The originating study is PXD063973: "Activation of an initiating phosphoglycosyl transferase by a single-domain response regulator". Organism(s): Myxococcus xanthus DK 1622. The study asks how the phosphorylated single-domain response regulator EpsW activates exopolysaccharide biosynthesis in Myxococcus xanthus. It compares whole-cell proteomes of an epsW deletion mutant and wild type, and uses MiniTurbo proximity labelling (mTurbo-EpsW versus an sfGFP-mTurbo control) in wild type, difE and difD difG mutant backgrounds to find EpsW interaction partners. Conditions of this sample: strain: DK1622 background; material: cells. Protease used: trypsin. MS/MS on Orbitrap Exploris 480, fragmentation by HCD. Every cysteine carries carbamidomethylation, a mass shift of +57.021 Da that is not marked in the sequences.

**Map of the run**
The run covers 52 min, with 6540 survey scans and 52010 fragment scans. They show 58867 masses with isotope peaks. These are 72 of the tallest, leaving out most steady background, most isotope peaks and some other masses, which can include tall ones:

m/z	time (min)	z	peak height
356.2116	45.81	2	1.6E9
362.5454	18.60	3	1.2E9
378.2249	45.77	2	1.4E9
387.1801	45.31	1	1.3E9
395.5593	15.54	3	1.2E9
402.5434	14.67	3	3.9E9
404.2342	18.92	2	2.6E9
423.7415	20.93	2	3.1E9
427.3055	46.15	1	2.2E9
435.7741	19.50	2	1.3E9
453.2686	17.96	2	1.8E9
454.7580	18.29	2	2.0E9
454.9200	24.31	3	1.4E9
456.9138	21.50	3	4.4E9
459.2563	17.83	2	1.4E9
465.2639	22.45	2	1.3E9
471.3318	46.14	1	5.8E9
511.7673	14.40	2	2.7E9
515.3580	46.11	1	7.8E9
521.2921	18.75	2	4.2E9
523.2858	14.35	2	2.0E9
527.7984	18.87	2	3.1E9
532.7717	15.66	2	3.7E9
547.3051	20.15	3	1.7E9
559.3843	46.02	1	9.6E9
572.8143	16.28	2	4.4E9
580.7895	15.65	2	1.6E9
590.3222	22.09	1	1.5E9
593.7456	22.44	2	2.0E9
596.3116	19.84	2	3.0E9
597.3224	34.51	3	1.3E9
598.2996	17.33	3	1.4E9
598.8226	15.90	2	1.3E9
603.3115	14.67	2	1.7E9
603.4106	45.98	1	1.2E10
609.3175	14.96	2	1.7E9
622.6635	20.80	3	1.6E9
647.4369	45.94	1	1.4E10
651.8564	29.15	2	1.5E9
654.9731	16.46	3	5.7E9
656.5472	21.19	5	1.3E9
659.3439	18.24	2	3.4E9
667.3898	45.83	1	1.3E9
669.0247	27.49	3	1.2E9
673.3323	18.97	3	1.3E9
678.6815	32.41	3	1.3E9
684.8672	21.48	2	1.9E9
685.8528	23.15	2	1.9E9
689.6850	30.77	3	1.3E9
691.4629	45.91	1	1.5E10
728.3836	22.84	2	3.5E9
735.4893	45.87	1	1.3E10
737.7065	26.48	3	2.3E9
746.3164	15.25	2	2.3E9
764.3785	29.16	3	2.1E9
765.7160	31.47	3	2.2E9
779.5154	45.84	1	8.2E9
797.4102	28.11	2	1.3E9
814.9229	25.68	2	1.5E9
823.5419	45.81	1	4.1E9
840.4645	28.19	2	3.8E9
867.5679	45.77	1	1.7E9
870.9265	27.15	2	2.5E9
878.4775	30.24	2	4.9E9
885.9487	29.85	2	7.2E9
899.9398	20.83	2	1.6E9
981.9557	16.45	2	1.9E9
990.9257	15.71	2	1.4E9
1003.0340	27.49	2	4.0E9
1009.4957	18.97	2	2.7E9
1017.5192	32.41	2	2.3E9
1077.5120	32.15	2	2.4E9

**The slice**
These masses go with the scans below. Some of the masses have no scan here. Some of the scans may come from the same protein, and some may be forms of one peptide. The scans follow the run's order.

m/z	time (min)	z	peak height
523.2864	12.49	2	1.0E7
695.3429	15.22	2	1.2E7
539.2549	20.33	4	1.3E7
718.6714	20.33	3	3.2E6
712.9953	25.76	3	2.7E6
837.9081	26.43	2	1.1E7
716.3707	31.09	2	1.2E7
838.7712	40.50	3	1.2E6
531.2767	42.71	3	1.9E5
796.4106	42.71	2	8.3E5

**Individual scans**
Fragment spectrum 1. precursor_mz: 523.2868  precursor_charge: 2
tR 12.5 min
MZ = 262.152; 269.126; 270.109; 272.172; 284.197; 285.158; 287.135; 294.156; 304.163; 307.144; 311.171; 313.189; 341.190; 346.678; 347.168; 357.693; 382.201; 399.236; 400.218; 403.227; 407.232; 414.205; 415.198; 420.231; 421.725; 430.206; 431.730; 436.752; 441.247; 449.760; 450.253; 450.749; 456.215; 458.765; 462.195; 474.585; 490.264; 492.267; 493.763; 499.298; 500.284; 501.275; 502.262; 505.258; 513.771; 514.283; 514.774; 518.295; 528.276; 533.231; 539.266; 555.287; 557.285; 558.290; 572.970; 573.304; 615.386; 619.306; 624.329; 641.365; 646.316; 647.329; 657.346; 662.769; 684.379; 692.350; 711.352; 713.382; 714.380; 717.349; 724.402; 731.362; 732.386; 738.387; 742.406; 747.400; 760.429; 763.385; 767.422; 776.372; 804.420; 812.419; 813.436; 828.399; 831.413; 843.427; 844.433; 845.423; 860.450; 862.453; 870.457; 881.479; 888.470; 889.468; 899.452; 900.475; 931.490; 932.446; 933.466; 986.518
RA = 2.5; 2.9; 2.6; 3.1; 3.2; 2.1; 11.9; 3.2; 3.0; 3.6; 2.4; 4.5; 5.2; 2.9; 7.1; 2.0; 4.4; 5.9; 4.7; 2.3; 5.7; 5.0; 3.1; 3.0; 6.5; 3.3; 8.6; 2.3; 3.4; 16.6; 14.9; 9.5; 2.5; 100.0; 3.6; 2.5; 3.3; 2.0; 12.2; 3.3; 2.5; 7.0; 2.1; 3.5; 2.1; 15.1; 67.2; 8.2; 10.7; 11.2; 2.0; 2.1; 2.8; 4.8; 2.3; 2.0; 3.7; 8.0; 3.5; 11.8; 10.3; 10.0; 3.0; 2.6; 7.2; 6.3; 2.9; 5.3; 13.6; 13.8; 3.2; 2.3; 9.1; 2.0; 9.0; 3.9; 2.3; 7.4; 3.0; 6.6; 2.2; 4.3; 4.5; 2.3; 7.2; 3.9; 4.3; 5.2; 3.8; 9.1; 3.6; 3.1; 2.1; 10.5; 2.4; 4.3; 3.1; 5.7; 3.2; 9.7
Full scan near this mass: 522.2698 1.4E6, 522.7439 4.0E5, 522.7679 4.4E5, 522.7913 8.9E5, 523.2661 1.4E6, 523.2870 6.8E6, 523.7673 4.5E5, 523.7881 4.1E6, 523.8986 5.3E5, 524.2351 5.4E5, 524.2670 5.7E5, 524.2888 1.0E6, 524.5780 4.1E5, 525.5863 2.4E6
Peptide call: RLEELTRE
Match confidence: 0.99
Protein: Transcriptional regulator, TetR family (MXAN_0090, Q1DG50)
Assignments: 287.135 -> y2-NH3+ | 304.163 -> y2+ | 382.201 -> b3-NH3+ | 399.236 -> b3+ | 441.247 -> b7-NH3++ | 449.760 -> b7++ | 500.284 -> y4-H2O+ | 501.275 -> y4-NH3+ | 514.283 -> precursor-H2O++ | 514.774 -> precursor-NH3++ | 518.295 -> y4+ | 528.276 -> b4+ | 624.329 -> b5-NH3+ | 641.365 -> b5+ | 647.329 -> y5+ | 724.402 -> b6-H2O+ | 742.406 -> b6+ | 776.372 -> y6+ | 881.479 -> b7-NH3+ | 889.468 -> y7+

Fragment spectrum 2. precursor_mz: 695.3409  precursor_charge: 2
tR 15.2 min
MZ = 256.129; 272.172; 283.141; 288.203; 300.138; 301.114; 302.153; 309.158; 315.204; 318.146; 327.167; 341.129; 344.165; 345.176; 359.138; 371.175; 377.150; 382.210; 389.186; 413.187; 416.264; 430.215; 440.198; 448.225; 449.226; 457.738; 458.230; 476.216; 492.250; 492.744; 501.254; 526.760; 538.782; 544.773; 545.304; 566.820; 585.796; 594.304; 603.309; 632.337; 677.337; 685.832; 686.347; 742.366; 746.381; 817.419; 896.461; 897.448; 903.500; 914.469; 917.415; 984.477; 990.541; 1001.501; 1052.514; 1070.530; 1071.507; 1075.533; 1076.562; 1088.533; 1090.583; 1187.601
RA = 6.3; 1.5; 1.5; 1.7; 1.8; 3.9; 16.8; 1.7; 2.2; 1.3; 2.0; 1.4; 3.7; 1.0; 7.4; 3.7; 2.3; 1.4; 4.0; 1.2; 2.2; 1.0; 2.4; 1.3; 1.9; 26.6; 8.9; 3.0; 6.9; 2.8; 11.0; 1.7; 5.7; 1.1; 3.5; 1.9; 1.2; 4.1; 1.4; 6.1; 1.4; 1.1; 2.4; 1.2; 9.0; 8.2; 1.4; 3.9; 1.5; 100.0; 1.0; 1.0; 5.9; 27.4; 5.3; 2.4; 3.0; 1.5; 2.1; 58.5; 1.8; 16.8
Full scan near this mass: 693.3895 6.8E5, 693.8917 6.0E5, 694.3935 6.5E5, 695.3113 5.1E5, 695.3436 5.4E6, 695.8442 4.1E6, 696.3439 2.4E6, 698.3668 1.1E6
Peptide call: AMVSSPANSEQIR
Match confidence: 0.99
Protein: Transcriptional regulator, TetR family (MXAN_0090, Q1DG50)
Assignments: 256.129 -> int SPA | 283.141 -> int PAN | 288.203 -> y2+ | 300.138 -> int MVS-H2O | 302.153 -> b3+ | 318.146 -> int MVS | 371.175 -> b4-H2O+ | 389.186 -> b4+ | 416.264 -> y3+ | 448.225 -> a5+ | 449.226 -> y8-NH3++ | 457.738 -> y8++ | 476.216 -> b5+ | 492.250 -> y9-H2O++ | 492.744 -> y9-NH3++ | 501.254 -> y9++ | 544.773 -> y10++ | 545.304 -> y4+ | 585.796 -> y11-NH3++ | 594.304 -> y11++ | 632.337 -> y5+ | 746.381 -> y6+ | 817.419 -> y7+ | 896.461 -> y8-H2O+ | 897.448 -> y8-NH3+ | 914.469 -> y8+ | 984.477 -> y9-NH3+ | 1001.501 -> y9+ | 1070.530 -> y10-H2O+ | 1071.507 -> y10-NH3+ | 1088.533 -> y10+ | 1187.601 -> y11+

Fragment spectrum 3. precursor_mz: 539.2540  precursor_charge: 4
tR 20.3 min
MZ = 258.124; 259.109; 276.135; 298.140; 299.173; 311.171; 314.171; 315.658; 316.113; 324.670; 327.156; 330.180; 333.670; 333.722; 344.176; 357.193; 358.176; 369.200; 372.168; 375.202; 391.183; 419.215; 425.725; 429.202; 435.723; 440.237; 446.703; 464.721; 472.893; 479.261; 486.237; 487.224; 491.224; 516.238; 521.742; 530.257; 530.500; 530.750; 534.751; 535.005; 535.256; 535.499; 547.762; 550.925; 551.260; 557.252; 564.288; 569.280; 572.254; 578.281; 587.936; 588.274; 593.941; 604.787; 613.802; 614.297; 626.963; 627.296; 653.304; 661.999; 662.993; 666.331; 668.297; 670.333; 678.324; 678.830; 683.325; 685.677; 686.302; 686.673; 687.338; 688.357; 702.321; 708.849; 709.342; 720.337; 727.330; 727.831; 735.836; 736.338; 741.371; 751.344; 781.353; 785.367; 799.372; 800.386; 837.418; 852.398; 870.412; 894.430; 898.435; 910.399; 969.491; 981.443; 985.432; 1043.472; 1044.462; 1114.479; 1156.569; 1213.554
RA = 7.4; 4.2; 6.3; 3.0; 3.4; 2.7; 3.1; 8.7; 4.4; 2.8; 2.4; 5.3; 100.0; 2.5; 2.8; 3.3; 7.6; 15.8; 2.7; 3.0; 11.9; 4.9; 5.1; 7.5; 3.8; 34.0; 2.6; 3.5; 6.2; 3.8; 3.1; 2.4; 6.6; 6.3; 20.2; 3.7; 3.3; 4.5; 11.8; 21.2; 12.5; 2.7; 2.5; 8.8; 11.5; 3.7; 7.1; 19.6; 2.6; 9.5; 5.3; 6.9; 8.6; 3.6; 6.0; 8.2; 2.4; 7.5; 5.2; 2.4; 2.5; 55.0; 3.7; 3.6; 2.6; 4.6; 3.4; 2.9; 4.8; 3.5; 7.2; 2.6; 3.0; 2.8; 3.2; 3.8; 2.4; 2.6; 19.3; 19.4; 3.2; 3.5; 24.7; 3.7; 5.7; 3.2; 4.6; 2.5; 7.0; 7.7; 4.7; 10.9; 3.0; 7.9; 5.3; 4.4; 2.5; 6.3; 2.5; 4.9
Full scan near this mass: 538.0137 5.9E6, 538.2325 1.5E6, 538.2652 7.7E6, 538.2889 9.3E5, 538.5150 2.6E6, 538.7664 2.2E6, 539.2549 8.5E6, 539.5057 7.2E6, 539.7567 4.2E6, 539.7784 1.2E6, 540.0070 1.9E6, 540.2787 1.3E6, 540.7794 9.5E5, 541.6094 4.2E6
Peptide call: QFVESFHANIAEDPEAHGR
Match confidence: 0.99
Protein: Transcriptional regulator, TetR family (MXAN_0090, Q1DG50)
Assignments: 258.124 -> b2-H2O+ | 259.109 -> b2-NH3+ | 276.135 -> b2+ | 298.140 -> int PEA | 299.173 -> int ANI | 314.171 -> int IAE | 316.113 -> int AED | 333.670 -> y6++ | 357.193 -> b3-H2O+ | 358.176 -> b3-NH3+ | 369.200 -> y3+ | 372.168 -> int SFH | 375.202 -> b3+ | 391.183 -> y7++ | 429.202 -> b7-H2O++ | 440.237 -> y4+ | 446.703 -> y8-H2O++ | 464.721 -> b8-H2O++ | 472.893 -> y13+++ | 486.237 -> b4-H2O+ | 487.224 -> b4-NH3+ | 491.224 -> y9++ | 521.742 -> b9-H2O++ | 530.750 -> b9++ | 534.751 -> precursor-H2O++++ | 535.005 -> precursor-NH3++++ | 535.256 -> precursor-NH3++++ iso1 | 547.762 -> y10++ | 550.925 -> y15+++ | 551.260 -> y15+++ iso1 | 569.280 -> y5+ | 578.281 -> b10-H2O++ | 593.941 -> y16+++ | 604.787 -> y11++ | 613.802 -> b11-H2O++ | 614.297 -> b11-NH3++ | 626.963 -> y17+++ | 666.331 -> y6+ | 678.324 -> b12-H2O++ | 720.337 -> b6-H2O+ | 735.836 -> b13-H2O++ | 736.338 -> b13-H2O++ iso1 | 781.353 -> y7+ | 910.399 -> y8+ | 981.443 -> y9+

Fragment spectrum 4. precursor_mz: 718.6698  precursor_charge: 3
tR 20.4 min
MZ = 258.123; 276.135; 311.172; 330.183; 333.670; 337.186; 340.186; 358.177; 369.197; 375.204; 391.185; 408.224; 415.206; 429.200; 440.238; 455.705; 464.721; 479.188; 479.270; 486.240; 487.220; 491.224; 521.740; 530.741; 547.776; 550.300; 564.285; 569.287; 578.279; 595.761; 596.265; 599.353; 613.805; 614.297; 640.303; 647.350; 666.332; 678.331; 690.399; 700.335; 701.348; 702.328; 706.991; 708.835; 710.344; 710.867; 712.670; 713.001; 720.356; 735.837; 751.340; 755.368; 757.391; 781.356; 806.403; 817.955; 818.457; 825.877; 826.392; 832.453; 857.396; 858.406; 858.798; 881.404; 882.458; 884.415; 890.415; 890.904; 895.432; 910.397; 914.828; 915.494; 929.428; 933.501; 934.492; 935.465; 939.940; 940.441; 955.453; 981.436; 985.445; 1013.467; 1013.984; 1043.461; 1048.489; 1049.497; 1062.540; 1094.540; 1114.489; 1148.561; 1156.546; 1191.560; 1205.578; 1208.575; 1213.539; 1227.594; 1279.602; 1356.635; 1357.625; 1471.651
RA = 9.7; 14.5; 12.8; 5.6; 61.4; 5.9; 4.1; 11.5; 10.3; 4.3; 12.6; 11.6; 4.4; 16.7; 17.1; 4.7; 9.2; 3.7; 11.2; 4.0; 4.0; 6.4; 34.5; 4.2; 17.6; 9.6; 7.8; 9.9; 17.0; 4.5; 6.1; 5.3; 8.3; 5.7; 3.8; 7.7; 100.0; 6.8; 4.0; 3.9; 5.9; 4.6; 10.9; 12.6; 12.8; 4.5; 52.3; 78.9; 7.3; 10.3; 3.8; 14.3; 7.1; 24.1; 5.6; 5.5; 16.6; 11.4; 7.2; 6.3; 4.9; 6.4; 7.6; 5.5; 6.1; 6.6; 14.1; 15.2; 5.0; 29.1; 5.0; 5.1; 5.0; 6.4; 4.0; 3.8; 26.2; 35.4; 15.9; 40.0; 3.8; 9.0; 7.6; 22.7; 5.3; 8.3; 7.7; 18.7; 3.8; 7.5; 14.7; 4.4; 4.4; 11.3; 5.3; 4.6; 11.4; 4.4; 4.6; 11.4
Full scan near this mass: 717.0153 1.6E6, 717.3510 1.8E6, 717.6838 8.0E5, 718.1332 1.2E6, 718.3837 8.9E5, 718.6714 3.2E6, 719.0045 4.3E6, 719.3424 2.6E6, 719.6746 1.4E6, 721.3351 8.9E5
Same neutral mass as scan 3, in a different charge state and at about the same time. Shared peaks include scan 3's y5+, y6+, y6++, y7+, y7++, y8+, y9+ and y9++.
Peptide call: QFVESFHANIAEDPEAHGR
Match confidence: 0.99
Protein: Transcriptional regulator, TetR family (MXAN_0090, Q1DG50)
Assignments: 258.123 -> b2-H2O+ | 276.135 -> b2+ | 333.670 -> y6++ | 358.177 -> b3-NH3+ | 369.197 -> y3+ | 375.204 -> b3+ | 391.185 -> y7++ | 429.200 -> b7-H2O++ | 440.238 -> y4+ | 455.705 -> y8++ | 464.721 -> b8-H2O++ | 486.240 -> b4-H2O+ | 487.220 -> b4-NH3+ | 491.224 -> y9++ | 521.740 -> b9-H2O++ | 530.741 -> b9++ | 547.776 -> y10++ | 569.287 -> y5+ | 578.279 -> b10-H2O++ | 596.265 -> y11-NH3++ | 613.805 -> b11-H2O++ | 614.297 -> b11-NH3++ | 640.303 -> y12++ | 666.332 -> y6+ | 678.331 -> b12-H2O++ | 700.335 -> y13-NH3++ | 708.835 -> y13++ | 712.670 -> precursor-H2O+++ | 713.001 -> precursor-NH3+++ | 735.837 -> b13-H2O++ | 781.356 -> y7+ | 825.877 -> y15++ | 857.396 -> b7-H2O+ | 881.404 -> y16-H2O++ | 884.415 -> b16-H2O++ | 890.415 -> y16++ | 910.397 -> y8+ | 929.428 -> b8-NH3+ | 939.940 -> y17++ | 940.441 -> y17++ iso1 | 981.436 -> y9+ | 1013.467 -> y18++ | 1043.461 -> b9-NH3+ | 1094.540 -> y10+ | 1156.546 -> b10-NH3+ | 1191.560 -> y11-NH3+ | 1208.575 -> y11+ | 1227.594 -> b11-NH3+ | 1279.602 -> y12+ | 1356.635 -> b12-NH3+ | 1471.651 -> b13-NH3+

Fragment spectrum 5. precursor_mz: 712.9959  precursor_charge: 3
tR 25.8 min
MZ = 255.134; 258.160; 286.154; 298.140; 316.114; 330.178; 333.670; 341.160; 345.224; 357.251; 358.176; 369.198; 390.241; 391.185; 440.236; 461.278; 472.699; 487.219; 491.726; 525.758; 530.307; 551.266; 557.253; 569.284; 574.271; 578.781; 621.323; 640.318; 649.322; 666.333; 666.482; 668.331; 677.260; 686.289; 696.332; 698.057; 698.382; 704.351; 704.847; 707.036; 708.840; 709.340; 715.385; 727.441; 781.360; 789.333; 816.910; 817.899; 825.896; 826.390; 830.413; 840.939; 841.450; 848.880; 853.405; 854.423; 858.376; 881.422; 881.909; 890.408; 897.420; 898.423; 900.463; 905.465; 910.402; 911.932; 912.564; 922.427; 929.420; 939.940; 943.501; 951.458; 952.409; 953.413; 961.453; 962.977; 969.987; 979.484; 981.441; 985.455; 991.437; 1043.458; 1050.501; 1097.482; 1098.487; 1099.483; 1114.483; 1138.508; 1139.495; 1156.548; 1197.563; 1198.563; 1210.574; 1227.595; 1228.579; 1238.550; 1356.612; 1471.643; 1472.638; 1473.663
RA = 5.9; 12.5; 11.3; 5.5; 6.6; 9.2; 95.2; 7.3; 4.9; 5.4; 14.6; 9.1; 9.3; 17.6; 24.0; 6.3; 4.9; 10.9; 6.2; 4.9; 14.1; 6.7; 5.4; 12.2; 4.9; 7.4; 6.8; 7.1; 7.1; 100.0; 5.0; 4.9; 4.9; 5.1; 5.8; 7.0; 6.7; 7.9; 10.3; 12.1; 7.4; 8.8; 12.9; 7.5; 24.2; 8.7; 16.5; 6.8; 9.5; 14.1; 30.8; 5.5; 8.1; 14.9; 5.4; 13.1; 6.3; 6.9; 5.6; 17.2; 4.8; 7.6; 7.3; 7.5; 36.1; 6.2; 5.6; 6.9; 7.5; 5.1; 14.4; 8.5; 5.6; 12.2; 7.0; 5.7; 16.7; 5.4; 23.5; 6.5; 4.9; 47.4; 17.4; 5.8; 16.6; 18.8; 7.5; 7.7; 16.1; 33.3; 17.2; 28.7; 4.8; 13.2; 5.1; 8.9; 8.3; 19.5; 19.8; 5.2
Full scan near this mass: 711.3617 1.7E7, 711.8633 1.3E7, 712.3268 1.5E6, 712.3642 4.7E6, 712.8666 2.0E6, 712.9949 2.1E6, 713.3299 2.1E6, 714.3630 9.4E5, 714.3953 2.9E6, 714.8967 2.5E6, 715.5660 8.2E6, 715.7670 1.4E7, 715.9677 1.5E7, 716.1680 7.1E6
Compared with scan 3, the neutral mass is about 17.02 Da lighter. Recurring here: scan 3's y4+, y5+, y6+, y6++, y7+, y7++, y8+ and y9+. Shifted by that mass: that scan's b3+ to 358.176.
Peptide call: [Gln->pyro-Glu]-QFVESFHANIAEDPEAHGR
Match confidence: 0.99
Protein: Transcriptional regulator, TetR family (MXAN_0090, Q1DG50)
Assignments: 298.140 -> int PEA | 316.114 -> int AED | 330.178 -> a3+ | 333.670 -> y6++ | 358.176 -> b3+ | 369.198 -> y3+ | 391.185 -> y7++ | 440.236 -> y4+ | 487.219 -> b4+ | 551.266 -> y5-H2O+ | 569.284 -> y5+ | 578.781 -> b10++ | 666.333 -> y6+ | 708.840 -> y13++ | 709.340 -> y13++ iso1 | 781.360 -> y7+ | 825.896 -> y15++ | 826.390 -> y15++ iso1 | 858.376 -> b7+ | 881.909 -> y16-NH3++ | 890.408 -> y16++ | 910.402 -> y8+ | 929.420 -> b8+ | 939.940 -> y17++ | 953.413 -> b17++ | 981.441 -> y9+ | 1043.458 -> b9+ | 1139.495 -> b10-NH3+ | 1156.548 -> b10+ | 1210.574 -> b11-NH3+ | 1227.595 -> b11+ | 1356.612 -> b12+ | 1471.643 -> b13+ | 1472.638 -> b13+ iso1

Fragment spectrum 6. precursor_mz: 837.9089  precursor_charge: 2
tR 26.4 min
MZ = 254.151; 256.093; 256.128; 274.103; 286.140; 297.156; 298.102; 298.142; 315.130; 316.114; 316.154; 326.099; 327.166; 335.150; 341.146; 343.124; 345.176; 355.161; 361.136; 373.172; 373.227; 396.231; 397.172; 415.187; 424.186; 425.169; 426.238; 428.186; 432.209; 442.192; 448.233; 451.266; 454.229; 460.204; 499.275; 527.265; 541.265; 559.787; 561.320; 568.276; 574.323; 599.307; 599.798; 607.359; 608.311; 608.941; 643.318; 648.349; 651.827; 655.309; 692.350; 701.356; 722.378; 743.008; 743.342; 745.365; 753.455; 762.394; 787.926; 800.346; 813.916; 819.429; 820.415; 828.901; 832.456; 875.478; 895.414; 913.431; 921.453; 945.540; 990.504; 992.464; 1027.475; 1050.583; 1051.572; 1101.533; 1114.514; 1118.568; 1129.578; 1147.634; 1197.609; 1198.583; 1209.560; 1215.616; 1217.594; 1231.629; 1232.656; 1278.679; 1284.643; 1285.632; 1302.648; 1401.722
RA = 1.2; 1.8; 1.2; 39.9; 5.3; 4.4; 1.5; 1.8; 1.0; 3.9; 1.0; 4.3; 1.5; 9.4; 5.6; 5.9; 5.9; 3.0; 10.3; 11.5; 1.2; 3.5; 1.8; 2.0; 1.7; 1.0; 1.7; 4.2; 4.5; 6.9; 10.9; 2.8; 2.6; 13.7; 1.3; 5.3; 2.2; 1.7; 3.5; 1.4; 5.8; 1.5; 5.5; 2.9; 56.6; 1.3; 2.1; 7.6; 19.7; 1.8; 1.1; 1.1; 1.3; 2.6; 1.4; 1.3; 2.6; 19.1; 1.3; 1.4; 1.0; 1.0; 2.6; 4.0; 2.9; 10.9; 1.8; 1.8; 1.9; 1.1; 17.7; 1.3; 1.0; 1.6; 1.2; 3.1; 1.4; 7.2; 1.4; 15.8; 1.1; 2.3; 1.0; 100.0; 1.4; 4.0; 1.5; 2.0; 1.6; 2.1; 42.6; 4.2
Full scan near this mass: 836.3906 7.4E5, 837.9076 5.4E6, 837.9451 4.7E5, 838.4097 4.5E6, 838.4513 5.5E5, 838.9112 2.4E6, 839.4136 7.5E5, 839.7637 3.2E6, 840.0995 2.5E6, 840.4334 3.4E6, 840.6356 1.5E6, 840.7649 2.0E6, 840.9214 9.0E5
Peptide call: SGEVSPQDINSIICR
Match confidence: 0.80
Also possible: SGEVSPQDINSLICR (0.15)
Leucine and isoleucine cannot be told apart here.
Protein: Transcriptional regulator, TetR family (MXAN_0090, Q1DG50)
Assignments, taking the likeliest candidate: 256.093 -> b3-H2O+ | 274.103 -> b3+ | 286.140 -> int GEV | 335.150 -> y2+ | 341.146 -> int PQD | 345.176 -> a4+ | 355.161 -> b4-H2O+ | 373.172 -> b4+ | 432.209 -> a5+ | 442.192 -> b5-H2O+ | 448.233 -> y3+ | 454.229 -> int PQDI | 460.204 -> b5+ | 559.787 -> y9++ | 561.320 -> y4+ | 568.276 -> int PQDIN | 599.307 -> y10-H2O++ | 599.798 -> y10-NH3++ | 608.311 -> y10++ | 643.318 -> y11-NH3++ | 648.349 -> y5+ | 651.827 -> y11++ | 655.309 -> int PQDINS | 692.350 -> y12-H2O++ | 701.356 -> y12++ | 745.365 -> y6-NH3+ | 762.394 -> y6+ | 800.346 -> b8+ | 828.901 -> precursor-H2O++ | 875.478 -> y7+ | 895.414 -> b9-H2O+ | 913.431 -> b9+ | 990.504 -> y8+ | 1027.475 -> b10+ | 1101.533 -> y9-NH3+ | 1114.514 -> b11+ | 1118.568 -> y9+ | 1197.609 -> y10-H2O+ | 1198.583 -> y10-NH3+ | 1215.616 -> y10+ | 1284.643 -> y11-H2O+ | 1285.632 -> y11-NH3+ | 1302.648 -> y11+ | 1401.722 -> y12+
Apparently also in the isolation window: VPAQMPPEAPPELVAK [z=2] - 527.265 -> b5+ | 753.455 -> y7+ | 921.453 -> b9+ | 1050.583 -> y10+ | 1147.634 -> y11+ | 1278.679 -> y12+

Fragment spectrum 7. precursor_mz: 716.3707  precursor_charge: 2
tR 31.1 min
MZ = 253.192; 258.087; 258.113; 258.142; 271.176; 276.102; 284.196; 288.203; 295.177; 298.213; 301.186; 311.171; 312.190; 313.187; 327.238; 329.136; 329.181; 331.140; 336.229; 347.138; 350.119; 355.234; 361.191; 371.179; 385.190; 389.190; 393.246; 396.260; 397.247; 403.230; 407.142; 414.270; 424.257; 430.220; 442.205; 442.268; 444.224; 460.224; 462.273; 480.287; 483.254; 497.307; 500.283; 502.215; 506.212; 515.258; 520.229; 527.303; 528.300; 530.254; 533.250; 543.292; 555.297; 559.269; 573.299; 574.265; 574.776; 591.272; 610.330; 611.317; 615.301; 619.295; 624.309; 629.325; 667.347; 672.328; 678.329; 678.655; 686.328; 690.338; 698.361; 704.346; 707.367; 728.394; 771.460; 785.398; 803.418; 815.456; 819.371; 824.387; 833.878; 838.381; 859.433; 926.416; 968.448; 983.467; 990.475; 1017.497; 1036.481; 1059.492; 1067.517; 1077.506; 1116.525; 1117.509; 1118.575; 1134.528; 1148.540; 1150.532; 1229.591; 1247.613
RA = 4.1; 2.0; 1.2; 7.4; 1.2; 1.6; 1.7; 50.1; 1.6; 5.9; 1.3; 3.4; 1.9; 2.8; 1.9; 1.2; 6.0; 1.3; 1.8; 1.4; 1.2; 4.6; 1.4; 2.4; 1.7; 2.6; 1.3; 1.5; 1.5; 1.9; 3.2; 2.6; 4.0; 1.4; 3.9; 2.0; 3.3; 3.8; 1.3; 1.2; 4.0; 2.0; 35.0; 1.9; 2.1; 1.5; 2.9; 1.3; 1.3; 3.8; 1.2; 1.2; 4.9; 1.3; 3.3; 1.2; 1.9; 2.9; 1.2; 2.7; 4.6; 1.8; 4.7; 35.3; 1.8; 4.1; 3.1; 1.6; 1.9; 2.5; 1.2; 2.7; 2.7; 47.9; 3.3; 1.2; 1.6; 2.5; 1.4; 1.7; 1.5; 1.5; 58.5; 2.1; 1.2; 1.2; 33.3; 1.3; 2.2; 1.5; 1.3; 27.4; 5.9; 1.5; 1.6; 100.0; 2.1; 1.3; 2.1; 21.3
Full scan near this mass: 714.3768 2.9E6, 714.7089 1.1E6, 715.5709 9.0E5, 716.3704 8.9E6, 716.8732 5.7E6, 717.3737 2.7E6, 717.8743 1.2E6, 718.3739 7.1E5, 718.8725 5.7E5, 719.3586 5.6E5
Peptide call: ALIGSMMVEPDLR
Match confidence: 0.99
Protein: Transcriptional regulator, TetR family (MXAN_0090, Q1DG50)
Assignments: 271.176 -> y2-NH3+ | 276.102 -> int GSM | 284.196 -> int LIG | 288.203 -> y2+ | 298.213 -> b3+ | 327.238 -> a4+ | 350.119 -> int SMM | 355.234 -> b4+ | 403.230 -> y3+ | 407.142 -> int GSMM | 414.270 -> a5+ | 424.257 -> b5-H2O+ | 430.220 -> y7++ | 442.268 -> b5+ | 483.254 -> y4-NH3+ | 500.283 -> y4+ | 530.254 -> y9-H2O++ | 555.297 -> b6-H2O+ | 611.317 -> y5-H2O+ | 615.301 -> y11-H2O++ | 624.309 -> y11++ | 629.325 -> y5+ | 704.346 -> b7+ | 707.367 -> precursor-H2O++ | 728.394 -> y6+ | 785.398 -> b8-H2O+ | 803.418 -> b8+ | 859.433 -> y7+ | 990.475 -> y8+ | 1059.492 -> y9-H2O+ | 1077.506 -> y9+ | 1116.525 -> y10-H2O+ | 1117.509 -> y10-NH3+ | 1134.528 -> y10+ | 1229.591 -> y11-H2O+ | 1247.613 -> y11+

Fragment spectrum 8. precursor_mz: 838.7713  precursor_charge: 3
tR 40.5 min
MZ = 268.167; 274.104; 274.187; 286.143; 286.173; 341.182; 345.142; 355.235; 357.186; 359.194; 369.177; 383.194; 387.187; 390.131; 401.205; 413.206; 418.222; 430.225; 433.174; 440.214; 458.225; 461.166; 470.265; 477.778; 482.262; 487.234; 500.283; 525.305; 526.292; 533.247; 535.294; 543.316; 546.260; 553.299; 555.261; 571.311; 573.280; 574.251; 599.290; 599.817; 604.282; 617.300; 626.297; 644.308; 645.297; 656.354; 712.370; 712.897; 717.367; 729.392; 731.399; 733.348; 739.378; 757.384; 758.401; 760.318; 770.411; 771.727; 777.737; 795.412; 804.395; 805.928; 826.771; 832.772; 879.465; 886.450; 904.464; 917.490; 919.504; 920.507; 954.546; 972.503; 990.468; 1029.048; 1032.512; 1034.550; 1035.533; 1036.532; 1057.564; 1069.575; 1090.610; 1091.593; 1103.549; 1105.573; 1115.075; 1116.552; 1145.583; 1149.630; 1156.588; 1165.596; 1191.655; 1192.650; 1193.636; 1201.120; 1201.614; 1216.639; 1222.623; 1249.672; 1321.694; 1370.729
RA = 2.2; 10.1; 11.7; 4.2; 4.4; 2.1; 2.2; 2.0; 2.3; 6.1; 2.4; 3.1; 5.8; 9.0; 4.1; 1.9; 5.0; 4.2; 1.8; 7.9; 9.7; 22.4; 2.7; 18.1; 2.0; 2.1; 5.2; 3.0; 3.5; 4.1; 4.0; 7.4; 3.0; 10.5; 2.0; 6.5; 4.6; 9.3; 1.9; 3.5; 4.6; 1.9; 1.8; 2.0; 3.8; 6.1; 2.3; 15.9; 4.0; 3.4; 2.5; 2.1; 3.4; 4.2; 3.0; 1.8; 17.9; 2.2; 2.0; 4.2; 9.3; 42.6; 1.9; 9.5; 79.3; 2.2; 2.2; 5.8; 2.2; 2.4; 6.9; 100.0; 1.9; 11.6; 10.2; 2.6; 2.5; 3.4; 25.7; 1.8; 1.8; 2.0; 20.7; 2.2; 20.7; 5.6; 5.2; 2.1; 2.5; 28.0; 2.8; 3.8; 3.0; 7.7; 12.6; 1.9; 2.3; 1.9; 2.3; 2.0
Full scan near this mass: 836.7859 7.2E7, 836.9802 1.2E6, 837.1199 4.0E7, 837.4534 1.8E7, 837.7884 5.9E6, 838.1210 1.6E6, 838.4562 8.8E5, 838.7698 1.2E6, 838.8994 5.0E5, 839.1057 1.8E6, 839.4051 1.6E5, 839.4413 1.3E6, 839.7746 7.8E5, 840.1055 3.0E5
Peptide call: LATDGLWFADLLEDQGIRPEVR
Match confidence: 0.70
Also possible: LATDGLWFADLIEDQGIRPEVR (0.30)
Leucine and isoleucine cannot be told apart here.
Protein: Transcriptional regulator, TetR family (MXAN_0090, Q1DG50)
Assignments, taking the likeliest candidate: 268.167 -> b3-H2O+ | 274.104 -> int TDG | 274.187 -> y2+ | 286.173 -> b3+ | 345.142 -> int ATDG | 383.194 -> b4-H2O+ | 387.187 -> int TDGL | 401.205 -> b4+ | 440.214 -> b5-H2O+ | 458.225 -> b5+ | 477.778 -> y8++ | 500.283 -> y4+ | 526.292 -> y9-H2O++ | 535.294 -> y9++ | 543.316 -> a6+ | 553.299 -> b6-H2O+ | 571.311 -> b6+ | 599.817 -> y10++ | 656.354 -> y11++ | 712.897 -> y12++ | 729.392 -> a7+ | 739.378 -> b7-H2O+ | 757.384 -> b7+ | 770.411 -> y13++ | 805.928 -> y14++ | 832.772 -> precursor-H2O+++ | 879.465 -> y15++ | 886.450 -> b8-H2O+ | 904.464 -> b8+ | 954.546 -> y8+ | 972.503 -> y16++ | 1029.048 -> y17++ | 1057.564 -> y18++ | 1069.575 -> y9+ | 1115.075 -> y19++ | 1156.588 -> y20-H2O++ | 1165.596 -> y20++ | 1201.120 -> y21++ | 1201.614 -> y21++ iso1

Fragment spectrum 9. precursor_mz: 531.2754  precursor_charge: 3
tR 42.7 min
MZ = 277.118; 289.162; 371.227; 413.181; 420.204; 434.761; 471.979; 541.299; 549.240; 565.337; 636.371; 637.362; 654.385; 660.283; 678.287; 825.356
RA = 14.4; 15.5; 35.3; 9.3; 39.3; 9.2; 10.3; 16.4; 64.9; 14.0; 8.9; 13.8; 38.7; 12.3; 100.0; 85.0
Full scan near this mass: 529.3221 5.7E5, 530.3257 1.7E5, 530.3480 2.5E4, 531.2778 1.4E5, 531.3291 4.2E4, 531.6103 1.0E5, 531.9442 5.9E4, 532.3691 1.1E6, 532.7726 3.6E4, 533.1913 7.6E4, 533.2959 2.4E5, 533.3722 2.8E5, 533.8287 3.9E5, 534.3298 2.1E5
Peptide call: QLLLDALFEEMNR
Match confidence: 0.99
Protein: Transcriptional regulator, TetR family (MXAN_0090, Q1DG50)
Assignments: 277.118 -> int FE | 289.162 -> y2+ | 413.181 -> y6++ | 420.204 -> y3+ | 549.240 -> y4+ | 565.337 -> b5-H2O+ | 636.371 -> b6-H2O+ | 637.362 -> b6-NH3+ | 654.385 -> b6+ | 660.283 -> y5-H2O+ | 678.287 -> y5+ | 825.356 -> y6+

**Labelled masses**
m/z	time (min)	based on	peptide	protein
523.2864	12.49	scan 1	RLEELTRE	Transcriptional regulator, TetR family (Q1DG50)
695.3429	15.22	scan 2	AMVSSPANSEQIR	Transcriptional regulator, TetR family (Q1DG50)
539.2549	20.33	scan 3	QFVESFHANIAEDPEAHGR	Transcriptional regulator, TetR family (Q1DG50)
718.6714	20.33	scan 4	QFVESFHANIAEDPEAHGR	Transcriptional regulator, TetR family (Q1DG50)
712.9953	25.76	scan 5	[Gln->pyro-Glu]-QFVESFHANIAEDPEAHGR	Transcriptional regulator, TetR family (Q1DG50)
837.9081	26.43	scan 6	SGEVSPQDINSIICR (I or L uncertain)	Transcriptional regulator, TetR family (Q1DG50)
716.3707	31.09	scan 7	ALIGSMMVEPDLR	Transcriptional regulator, TetR family (Q1DG50)
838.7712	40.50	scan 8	LATDGLWFADLLEDQGIRPEVR (I or L uncertain)	Transcriptional regulator, TetR family (Q1DG50)
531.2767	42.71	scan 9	QLLLDALFEEMNR	Transcriptional regulator, TetR family (Q1DG50)
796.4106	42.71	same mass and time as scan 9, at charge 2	QLLLDALFEEMNR	Transcriptional regulator, TetR family (Q1DG50)

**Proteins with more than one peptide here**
- Scans 1, 2, 3, 4, 5, 6, 7, 8 and 9: 7 peptides of Transcriptional regulator, TetR family (MXAN_0090, Q1DG50). These scans cover residues 62-93, 101-113, 117-129, 144-180 and 186-193 of its 193 residues.